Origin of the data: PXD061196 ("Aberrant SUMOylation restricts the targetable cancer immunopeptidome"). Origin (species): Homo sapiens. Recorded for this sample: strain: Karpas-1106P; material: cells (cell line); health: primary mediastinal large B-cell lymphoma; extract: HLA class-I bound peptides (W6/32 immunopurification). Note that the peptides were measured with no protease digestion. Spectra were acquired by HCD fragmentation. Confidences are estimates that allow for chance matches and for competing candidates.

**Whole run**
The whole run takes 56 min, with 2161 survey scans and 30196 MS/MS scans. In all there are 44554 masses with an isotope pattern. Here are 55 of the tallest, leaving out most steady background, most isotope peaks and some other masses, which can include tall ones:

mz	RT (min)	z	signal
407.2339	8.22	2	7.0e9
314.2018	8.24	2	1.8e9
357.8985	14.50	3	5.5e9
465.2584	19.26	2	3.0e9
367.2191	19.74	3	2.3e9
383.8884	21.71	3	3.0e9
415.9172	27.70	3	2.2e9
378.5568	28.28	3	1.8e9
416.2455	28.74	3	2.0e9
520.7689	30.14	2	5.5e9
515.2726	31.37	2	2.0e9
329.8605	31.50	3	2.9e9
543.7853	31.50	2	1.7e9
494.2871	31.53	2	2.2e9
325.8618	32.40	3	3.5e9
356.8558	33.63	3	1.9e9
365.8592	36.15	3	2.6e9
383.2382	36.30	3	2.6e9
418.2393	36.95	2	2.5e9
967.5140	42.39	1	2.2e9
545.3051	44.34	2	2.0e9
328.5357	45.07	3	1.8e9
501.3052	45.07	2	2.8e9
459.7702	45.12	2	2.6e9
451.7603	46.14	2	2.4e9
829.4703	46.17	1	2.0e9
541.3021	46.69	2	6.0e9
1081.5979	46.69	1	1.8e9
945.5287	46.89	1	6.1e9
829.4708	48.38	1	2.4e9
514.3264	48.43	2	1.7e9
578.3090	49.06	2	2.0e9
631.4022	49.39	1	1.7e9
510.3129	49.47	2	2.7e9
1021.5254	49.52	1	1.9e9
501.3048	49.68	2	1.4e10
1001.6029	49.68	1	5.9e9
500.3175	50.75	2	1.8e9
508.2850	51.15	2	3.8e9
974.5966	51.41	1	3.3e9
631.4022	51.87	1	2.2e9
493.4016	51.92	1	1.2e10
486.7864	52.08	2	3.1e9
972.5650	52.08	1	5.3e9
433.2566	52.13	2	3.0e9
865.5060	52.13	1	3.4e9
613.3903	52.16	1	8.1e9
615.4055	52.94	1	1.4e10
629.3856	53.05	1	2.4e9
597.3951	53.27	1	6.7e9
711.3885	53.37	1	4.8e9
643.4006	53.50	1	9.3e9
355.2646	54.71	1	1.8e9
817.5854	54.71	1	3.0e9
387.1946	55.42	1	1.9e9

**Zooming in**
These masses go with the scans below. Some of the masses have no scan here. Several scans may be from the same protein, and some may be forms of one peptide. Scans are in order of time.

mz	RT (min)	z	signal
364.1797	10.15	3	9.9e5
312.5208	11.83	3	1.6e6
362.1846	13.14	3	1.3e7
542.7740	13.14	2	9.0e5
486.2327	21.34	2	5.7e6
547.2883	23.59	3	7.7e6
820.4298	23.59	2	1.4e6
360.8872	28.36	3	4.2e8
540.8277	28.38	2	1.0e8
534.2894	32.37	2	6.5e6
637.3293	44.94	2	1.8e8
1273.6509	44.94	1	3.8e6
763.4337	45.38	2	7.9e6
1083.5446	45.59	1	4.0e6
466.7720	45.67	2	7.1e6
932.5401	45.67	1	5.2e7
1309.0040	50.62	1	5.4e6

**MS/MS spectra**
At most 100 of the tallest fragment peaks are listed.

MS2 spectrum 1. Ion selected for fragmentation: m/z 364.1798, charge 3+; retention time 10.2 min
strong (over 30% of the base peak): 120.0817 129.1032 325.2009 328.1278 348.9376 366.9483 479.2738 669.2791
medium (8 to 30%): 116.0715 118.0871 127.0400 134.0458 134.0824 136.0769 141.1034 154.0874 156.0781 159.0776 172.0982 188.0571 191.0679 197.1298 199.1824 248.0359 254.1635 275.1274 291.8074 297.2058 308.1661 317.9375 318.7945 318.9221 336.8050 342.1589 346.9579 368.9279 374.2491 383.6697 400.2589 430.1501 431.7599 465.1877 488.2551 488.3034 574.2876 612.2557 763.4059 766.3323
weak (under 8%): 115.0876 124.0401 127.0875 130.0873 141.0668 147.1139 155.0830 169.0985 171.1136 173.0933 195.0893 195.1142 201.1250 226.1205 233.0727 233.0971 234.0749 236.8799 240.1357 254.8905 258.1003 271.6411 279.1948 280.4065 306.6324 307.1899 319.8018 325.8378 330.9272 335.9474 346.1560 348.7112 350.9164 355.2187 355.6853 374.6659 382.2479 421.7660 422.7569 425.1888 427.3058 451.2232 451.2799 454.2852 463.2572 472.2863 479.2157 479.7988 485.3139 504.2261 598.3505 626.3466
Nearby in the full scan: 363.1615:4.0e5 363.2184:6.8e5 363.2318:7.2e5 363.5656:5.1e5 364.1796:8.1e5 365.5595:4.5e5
Possible identities:
  RPAPGFHHGD	0.99
Peak labels: y1 134.0458, y2 191.0679, y3 328.1278, y4 465.1877, y4++ 233.0971, y5 612.2557, y5++ 306.6324, y6 669.2791, y7 766.3323, y7++ 383.6697, b2 254.1635, b3 325.2009, b5 479.2738, b6 626.3466, b7 763.4059, y7-H2O++ 374.6659, b3-H2O 307.1899, a3 297.2058, a5 451.2799, a6 598.3505, int. APG 226.1205, int. GFH 342.1589, int. GFHH 479.2157, imm(F) 120.0817

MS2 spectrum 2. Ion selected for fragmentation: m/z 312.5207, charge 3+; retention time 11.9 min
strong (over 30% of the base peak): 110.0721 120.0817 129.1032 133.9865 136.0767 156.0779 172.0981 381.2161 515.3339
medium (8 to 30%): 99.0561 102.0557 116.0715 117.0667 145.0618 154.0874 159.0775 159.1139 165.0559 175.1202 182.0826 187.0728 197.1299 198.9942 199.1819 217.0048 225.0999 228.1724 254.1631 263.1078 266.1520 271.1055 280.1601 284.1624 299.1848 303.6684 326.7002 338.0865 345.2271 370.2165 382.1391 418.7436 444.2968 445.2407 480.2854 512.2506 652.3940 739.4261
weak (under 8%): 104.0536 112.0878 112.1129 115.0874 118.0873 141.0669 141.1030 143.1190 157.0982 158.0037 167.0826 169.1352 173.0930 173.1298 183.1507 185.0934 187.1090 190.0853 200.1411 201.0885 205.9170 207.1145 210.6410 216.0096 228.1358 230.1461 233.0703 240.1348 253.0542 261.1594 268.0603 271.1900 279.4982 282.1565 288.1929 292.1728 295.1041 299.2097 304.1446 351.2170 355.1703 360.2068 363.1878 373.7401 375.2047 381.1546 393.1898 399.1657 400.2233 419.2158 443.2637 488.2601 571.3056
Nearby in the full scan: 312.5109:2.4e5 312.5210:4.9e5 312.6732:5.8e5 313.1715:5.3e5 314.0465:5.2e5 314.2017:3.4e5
Possible identities:
  VPSHAVVAR	0.99
Peak labels: y1 175.1202, y3 345.2271, y4 444.2968, y5 515.3339, y6 652.3940, y6++ 326.7002, y7 739.4261, y7++ 370.2165, y8++ 418.7436, y8+++ 279.4982, b2 197.1299, b3 284.1624, b3-H2O 266.1520, a2 169.1352, int. PSHA 393.1898, imm(H) 110.0721, imm(R-NH3) 112.0878

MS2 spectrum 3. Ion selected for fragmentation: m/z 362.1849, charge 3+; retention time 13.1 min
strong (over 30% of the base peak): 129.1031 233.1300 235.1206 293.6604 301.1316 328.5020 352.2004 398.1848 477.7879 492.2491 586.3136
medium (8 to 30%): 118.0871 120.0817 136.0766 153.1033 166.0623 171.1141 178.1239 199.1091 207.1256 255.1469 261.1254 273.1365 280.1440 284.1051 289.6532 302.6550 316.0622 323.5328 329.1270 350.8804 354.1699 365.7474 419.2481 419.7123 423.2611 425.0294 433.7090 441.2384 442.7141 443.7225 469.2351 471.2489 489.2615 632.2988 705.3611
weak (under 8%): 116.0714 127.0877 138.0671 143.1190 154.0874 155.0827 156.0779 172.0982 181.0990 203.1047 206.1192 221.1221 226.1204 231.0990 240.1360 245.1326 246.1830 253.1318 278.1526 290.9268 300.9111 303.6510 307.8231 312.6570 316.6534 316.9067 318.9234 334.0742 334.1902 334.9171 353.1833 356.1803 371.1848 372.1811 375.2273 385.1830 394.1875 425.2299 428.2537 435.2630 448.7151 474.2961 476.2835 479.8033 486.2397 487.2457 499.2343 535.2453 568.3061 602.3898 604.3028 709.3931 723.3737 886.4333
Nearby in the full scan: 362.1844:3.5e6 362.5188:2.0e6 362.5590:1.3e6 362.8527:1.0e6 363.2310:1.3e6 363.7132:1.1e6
Possible identities:
  TPYHPHPHV	0.99
Peak labels: y1 118.0871, y2 255.1469, y3 352.2004, y4 489.2615, y4++ 245.1326, y5 586.3136, y5++ 293.6604, y6 723.3737, y7 886.4333, y7++ 443.7225, y8++ 492.2491, y8+++ 328.5020, b2 199.1091, b4 499.2343, y3-H2O 334.1902, y4-H2O 471.2489, b2-H2O 181.0990, a2 171.1141, p-H2O+++ 356.1803, int. HPH 372.1811, int. PYH 398.1848, int. HPHP 469.2351, int. YHPH 535.2453, int. PYHPH 632.2988, imm(Y) 136.0766

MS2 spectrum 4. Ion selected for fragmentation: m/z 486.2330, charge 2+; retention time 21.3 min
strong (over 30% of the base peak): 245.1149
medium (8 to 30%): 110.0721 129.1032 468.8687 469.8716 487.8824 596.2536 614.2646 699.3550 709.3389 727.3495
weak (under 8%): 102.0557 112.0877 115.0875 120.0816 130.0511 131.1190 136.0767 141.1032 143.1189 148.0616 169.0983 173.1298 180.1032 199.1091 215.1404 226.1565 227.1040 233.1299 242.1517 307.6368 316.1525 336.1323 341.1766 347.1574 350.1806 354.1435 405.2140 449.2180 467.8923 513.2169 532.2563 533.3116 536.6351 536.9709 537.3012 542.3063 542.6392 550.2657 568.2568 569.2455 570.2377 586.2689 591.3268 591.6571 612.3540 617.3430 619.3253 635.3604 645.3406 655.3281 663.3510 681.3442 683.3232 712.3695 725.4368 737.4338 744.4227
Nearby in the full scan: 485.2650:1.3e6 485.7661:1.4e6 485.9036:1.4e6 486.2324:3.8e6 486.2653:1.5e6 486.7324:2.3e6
Possible identities:
  LM[+15.9949]DHTIPE	0.80
Peak labels: y1 148.0616, y2 245.1149, b4 513.2169, b5 614.2646, b5++ 307.6368, b6 727.3495, y1-H2O 130.0511, y2-H2O 227.1040, b4-CH4SO 449.2180, b5-CH4SO 550.2657, b5-H2O 596.2536, b6-CH4SO 663.3510, b6-H2O 709.3389, a5 586.2689, a6 699.3550, int. TI 215.1404, int. DHT-H2O 336.1323, int. DHT 354.1435, imm(E) 102.0557, imm(H) 110.0721

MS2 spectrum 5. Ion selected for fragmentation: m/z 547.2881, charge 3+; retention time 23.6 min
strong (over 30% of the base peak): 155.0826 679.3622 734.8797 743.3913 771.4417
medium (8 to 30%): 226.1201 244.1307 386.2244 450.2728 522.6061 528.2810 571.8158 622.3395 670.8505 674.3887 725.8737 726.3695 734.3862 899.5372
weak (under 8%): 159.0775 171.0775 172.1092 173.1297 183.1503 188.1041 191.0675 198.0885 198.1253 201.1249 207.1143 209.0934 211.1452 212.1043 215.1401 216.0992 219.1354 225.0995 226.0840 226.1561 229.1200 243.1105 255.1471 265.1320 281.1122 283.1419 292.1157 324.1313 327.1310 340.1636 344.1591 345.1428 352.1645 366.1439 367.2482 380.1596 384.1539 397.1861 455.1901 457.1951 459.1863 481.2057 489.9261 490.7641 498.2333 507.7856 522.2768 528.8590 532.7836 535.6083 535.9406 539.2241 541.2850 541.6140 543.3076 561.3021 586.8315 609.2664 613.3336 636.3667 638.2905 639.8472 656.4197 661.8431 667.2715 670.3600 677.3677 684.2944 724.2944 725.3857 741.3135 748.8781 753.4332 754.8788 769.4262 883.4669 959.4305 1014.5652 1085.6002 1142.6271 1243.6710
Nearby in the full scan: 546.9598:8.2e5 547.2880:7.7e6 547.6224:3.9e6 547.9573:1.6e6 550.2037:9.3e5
Possible identities:
  GPQNTGADKPLRITGD	0.99
Peak labels: y2 191.0675, y3 292.1157, y5 561.3021, y6 674.3887, y7 771.4417, y7++ 386.2244, y8 899.5372, y8++ 450.2728, y9 1014.5652, y9++ 507.7856, y10 1085.6002, y10++ 543.3076, y11 1142.6271, y11++ 571.8158, y12 1243.6710, y12++ 622.3395, y13++ 679.3622, y14++ 743.3913, y15+++ 528.2810, b2 155.0826, b3 283.1419, b4 397.1861, b5 498.2333, y7-H2O 753.4332, y12-H2O++ 613.3336, y13-H2O++ 670.3600, y13-NH3++ 670.8505, y14-H2O++ 734.3862, y14-NH3++ 734.8797, b3-H2O 265.1320, b4-NH3 380.1596, b5-NH3 481.2057, b7-NH3 609.2664, b8-NH3 724.2944, a3 255.1471, p-H2O+++ 541.2850, p-NH3+++ 541.6140, int. TG 159.0775, int. PL-CO 183.1503, int. NT-CO 188.1041, int. NT-H2O 198.0885, int. PQ-CO 198.1253, int. PL 211.1452, int. IT 215.1401, int. NT 216.0992, int. PQ 226.1201, int. KP 226.1561, int. QN 243.1105, int. DK 244.1307, int. PQN 340.1636, int. QNT 344.1591, int. TGAD 345.1428, int. PLR 367.2482

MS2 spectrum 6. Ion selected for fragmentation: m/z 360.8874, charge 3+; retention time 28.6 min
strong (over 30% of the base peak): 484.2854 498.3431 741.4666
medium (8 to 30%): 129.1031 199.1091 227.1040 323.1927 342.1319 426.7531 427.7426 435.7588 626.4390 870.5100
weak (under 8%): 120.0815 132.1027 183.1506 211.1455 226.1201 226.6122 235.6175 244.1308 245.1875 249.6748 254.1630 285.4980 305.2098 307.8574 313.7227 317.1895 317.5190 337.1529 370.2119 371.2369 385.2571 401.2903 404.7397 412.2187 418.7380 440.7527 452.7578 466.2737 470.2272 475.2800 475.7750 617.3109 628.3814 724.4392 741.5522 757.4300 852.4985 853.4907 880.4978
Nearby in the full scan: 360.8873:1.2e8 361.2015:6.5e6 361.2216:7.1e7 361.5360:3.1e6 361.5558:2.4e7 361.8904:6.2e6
Possible identities:
  LPEDKPRLI	0.99
Peak labels: y1 132.1027, y2 245.1875, y3 401.2903, y4 498.3431, y4++ 249.6748, y5 626.4390, y5++ 313.7227, y6 741.4666, y6++ 371.2369, y7 870.5100, y7++ 435.7588, y8++ 484.2854, y8+++ 323.1927, b2 211.1455, b7++ 418.7380, b8++ 475.2800, y5-NH3++ 305.2098, y6-NH3 724.4392, y7-H2O 852.4985, y7-NH3 853.4907, y7-H2O++ 426.7531, y8-NH3++ 475.7750, b8-H2O++ 466.2737, a2 183.1506, int. PE-CO 199.1091, int. PE 227.1040, int. DK 244.1308, int. PR 254.1630, int. PED 342.1319, int. PEDK 470.2272

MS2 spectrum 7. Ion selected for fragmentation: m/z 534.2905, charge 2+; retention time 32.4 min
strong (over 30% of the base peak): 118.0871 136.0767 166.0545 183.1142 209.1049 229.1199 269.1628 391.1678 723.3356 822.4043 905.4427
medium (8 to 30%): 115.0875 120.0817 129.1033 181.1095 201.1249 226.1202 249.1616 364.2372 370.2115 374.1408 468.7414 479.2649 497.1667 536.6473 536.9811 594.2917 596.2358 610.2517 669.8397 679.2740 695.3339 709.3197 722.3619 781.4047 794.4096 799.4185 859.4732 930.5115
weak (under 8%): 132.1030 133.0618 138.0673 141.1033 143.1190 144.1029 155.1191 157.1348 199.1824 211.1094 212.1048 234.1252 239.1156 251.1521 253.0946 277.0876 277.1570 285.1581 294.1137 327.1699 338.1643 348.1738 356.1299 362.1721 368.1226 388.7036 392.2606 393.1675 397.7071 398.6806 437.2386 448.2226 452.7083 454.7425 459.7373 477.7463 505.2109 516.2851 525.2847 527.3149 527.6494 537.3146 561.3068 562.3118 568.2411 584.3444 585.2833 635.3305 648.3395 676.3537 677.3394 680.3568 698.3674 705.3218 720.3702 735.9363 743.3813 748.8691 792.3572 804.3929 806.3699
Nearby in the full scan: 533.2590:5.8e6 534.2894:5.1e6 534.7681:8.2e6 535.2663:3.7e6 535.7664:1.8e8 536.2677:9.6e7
Possible identities:
  HAFQTLTHI	0.99
Peak labels: y1 132.1030, y2 269.1628, y3 370.2115, y5 584.3444, y7 859.4732, y8 930.5115, b2 209.1049, b5 585.2833, b6 698.3674, b7 799.4185, b8++ 468.7414, y2-H2O 251.1521, b3-H2O 338.1643, b6-H2O 680.3568, b7-H2O 781.4047, b8-H2O++ 459.7373, a2 181.1095, p-H2O++ 525.2847, int. AFQT 448.2226, imm(F) 120.0817

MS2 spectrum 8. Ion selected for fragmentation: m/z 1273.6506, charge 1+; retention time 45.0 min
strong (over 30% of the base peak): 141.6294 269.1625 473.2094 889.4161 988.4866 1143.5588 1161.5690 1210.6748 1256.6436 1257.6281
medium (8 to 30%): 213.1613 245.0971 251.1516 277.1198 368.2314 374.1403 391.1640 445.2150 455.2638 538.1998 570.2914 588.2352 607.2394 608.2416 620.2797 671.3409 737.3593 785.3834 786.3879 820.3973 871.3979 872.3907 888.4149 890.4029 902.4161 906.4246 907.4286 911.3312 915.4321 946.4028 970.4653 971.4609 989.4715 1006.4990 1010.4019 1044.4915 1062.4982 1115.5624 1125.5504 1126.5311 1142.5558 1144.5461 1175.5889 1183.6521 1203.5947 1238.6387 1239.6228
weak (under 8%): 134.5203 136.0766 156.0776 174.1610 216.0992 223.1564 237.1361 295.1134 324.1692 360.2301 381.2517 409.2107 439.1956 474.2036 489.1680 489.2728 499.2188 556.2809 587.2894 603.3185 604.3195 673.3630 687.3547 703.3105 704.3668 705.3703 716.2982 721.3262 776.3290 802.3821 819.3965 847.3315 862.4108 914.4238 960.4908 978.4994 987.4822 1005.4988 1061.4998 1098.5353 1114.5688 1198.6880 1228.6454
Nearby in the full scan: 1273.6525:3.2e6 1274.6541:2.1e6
Possible identities:
  VLFENTDSVHL	0.99
Peak labels: y2 269.1625, y3 368.2314, y4 455.2638, y5 570.2914, y6 671.3409, y7 785.3834, y8 914.4238, y9 1061.4998, b2 213.1613, b3 360.2301, b4 489.2728, b5 603.3185, b6 704.3668, b7 819.3965, b8 906.4246, b9 1005.4988, b10 1142.5558, y2-H2O 251.1516, b8-H2O 888.4149, b9-H2O 987.4822

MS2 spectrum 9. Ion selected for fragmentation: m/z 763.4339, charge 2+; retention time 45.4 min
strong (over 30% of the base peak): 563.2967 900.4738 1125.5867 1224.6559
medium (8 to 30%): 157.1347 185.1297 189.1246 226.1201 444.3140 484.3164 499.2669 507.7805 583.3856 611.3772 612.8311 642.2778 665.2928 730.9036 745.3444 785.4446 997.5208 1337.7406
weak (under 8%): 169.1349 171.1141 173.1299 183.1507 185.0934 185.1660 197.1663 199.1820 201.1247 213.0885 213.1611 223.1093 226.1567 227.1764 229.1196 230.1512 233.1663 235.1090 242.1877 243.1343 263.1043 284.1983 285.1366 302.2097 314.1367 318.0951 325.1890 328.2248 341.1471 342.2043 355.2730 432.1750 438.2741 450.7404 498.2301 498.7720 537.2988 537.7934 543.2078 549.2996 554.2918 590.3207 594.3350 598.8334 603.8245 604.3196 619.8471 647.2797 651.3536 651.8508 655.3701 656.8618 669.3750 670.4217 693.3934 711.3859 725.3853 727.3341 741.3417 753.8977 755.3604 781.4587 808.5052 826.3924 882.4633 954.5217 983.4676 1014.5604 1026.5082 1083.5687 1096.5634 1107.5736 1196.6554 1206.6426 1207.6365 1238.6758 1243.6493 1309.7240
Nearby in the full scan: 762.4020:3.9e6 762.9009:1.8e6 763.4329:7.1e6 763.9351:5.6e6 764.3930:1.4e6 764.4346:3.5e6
Possible identities:
  KLLEVSDDPQVLAV	0.99
Peak labels: y2 189.1246, y3 302.2097, b2 242.1877, b3 355.2730, b4 484.3164, b5 583.3856, b6 670.4217, b7 785.4446, b8 900.4738, b8++ 450.7404, b9 997.5208, b9++ 499.2669, b10 1125.5867, b10++ 563.2967, b11 1224.6559, b11++ 612.8311, b12 1337.7406, b12++ 669.3750, y2-H2O 171.1141, y3-H2O 284.1983, b8-H2O 882.4633, b10-H2O 1107.5736, b10-H2O++ 554.2918, b11-H2O 1206.6426, b11-NH3 1207.6365, b11-H2O++ 603.8245, b11-NH3++ 604.3196, a11 1196.6554, int. LA-CO 157.1347, int. DP-CO 185.0934, int. LA 185.1297, int. VL-CO 185.1660, int. LL-CO 199.1820, int. EV-CO 201.1247, int. DP 213.0885, int. VL 213.1611, int. PQ 226.1201, int. LL 227.1764, int. EV 229.1196, int. LE 243.1343, int. SDD 318.0951, int. PQV 325.1890, int. DPQ 341.1471, int. LEV 342.2043, int. PQVL 438.2741

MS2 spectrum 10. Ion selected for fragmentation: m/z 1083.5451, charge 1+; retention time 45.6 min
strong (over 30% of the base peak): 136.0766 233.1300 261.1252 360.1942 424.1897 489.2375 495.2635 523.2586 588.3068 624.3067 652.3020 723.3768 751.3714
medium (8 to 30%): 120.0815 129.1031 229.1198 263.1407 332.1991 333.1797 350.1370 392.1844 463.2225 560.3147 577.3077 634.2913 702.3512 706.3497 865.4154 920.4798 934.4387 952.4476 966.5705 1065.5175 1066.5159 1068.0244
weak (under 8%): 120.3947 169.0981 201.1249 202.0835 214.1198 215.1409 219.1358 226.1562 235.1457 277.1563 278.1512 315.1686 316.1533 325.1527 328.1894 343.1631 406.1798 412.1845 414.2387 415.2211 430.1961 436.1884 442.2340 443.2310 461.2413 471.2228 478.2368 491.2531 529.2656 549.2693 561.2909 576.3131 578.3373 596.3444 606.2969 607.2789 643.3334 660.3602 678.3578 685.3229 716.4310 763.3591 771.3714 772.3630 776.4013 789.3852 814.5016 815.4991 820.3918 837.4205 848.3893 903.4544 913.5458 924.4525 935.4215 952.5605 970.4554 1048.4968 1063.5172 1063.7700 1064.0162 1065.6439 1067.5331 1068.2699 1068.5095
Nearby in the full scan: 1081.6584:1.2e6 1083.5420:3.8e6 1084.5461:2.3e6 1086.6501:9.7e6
Possible identities:
  YPYVEVNSI	0.99
Peak labels: y2 219.1358, y3 333.1797, y5 561.2909, y6 660.3602, y8 920.4798, b2 261.1252, b3 424.1897, b4 523.2586, b5 652.3020, b6 751.3714, b7 865.4154, b8 952.4476, y2-H2O 201.1249, y3-H2O 315.1686, y4-H2O 414.2387, y4-NH3 415.2211, y6-NH3 643.3334, y8-NH3 903.4544, b5-H2O 634.2913, b7-NH3 848.3893, b8-H2O 934.4387, b8-NH3 935.4215, a2 233.1300, a4 495.2635, a5 624.3067, a6 723.3768, a7 837.4205, a8 924.4525, p-NH3 1066.5159, int. NS 202.0835, int. VN 214.1198, int. VE 229.1198, int. YV-CO 235.1457, int. YV 263.1407, int. EVN-H2O 325.1527, int. VEV 328.1894, int. EVN 343.1631, int. PYV 360.1942, int. YVE 392.1844, int. EVNS 430.1961, int. VEVN 442.2340, int. PYVE 489.2375, int. YVEV 491.2531, int. PYVEV 588.3068, int. PYVEVN 702.3512, imm(Y) 136.0766

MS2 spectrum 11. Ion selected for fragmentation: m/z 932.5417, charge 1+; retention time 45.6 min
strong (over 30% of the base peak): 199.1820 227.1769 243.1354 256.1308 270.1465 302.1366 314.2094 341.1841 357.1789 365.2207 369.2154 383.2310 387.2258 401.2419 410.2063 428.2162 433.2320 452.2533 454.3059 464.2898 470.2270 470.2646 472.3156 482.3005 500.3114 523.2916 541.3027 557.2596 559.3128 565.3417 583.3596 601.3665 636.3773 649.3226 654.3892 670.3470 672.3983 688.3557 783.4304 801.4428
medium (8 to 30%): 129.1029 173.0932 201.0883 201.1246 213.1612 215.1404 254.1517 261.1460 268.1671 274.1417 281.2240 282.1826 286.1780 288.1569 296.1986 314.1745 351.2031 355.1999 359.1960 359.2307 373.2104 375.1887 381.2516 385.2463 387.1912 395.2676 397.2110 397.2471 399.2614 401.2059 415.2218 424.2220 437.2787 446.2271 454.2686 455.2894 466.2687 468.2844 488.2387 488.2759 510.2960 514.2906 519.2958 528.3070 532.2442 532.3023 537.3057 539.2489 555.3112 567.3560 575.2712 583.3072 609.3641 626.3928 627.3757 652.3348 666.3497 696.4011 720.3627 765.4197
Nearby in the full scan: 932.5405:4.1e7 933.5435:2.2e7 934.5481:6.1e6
Possible identities:
  LLSSVTAEL	0.90
Peak labels: y2 261.1460, y4 433.2320, y5 532.3023, b2 227.1769, b3 314.2094, b4 401.2419, b5 500.3114, b7 672.3983, b8 801.4428, y2-H2O 243.1354, y3-H2O 314.1745, y4-H2O 415.2218, y5-H2O 514.2906, y7-H2O 688.3557, b4-H2O 383.2310, b5-H2O 482.3005, b7-H2O 654.3892, b8-H2O 783.4304, a2 199.1820, a5 472.3156, int. SSV-H2O 256.1308, int. LSS-H2O 270.1465, int. SSV 274.1417, int. LSS 288.1569, int. TAE 302.1366, int. SVTA 359.1960, int. SSVT 375.1887, int. LSSV 387.2258, int. VTAE 401.2059

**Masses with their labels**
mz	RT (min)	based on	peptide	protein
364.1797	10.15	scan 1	RPAPGFHHGD	FUBP1
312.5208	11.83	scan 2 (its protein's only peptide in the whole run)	VPSHAVVAR	LTF (rests on one peptide)
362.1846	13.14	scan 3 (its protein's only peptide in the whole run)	TPYHPHPHV	FOXN3 (rests on one peptide)
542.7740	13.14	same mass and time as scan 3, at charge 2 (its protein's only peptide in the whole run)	TPYHPHPHV	FOXN3 (rests on one peptide)
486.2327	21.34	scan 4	LM[+15.9949]DHTIPE (uncertain)	SDCBP, if the peptide is right
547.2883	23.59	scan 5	GPQNTGADKPLRITGD	FUBP1
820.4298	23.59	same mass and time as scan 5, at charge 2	GPQNTGADKPLRITGD	FUBP1
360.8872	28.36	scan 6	LPEDKPRLI	QTRT2
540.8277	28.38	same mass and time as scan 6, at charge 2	LPEDKPRLI	QTRT2
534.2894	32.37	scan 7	HAFQTLTHI	UGGT1
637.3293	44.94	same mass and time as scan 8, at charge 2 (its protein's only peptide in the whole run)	VLFENTDSVHL	RBM34 (rests on one peptide)
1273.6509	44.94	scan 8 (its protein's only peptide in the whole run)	VLFENTDSVHL	RBM34 (rests on one peptide)
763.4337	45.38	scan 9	KLLEVSDDPQVLAV	ATP6V1H
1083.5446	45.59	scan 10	YPYVEVNSI	UGGT1
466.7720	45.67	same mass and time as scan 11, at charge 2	LLSSVTAEL	QTRT2
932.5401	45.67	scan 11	LLSSVTAEL	QTRT2
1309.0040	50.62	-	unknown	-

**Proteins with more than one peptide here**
- Scans 1 and 5: 2 peptides of Far upstream element-binding protein 1 (FUBP1, Q96AE4). These scans cover residues 172-181 and 225-240 of its 644 residues.
- Scans 6 and 11: 2 peptides of Queuine tRNA-ribosyltransferase accessory subunit 2 (QTRT2, Q9H974). These scans cover residues 235-251 of its 415 residues.
- Scans 7 and 10: 2 peptides of UDP-glucose:glycoprotein glucosyltransferase 1 (UGGT1, Q9NYU2). These scans cover residues 566-574 and 597-605 of its 1555 residues.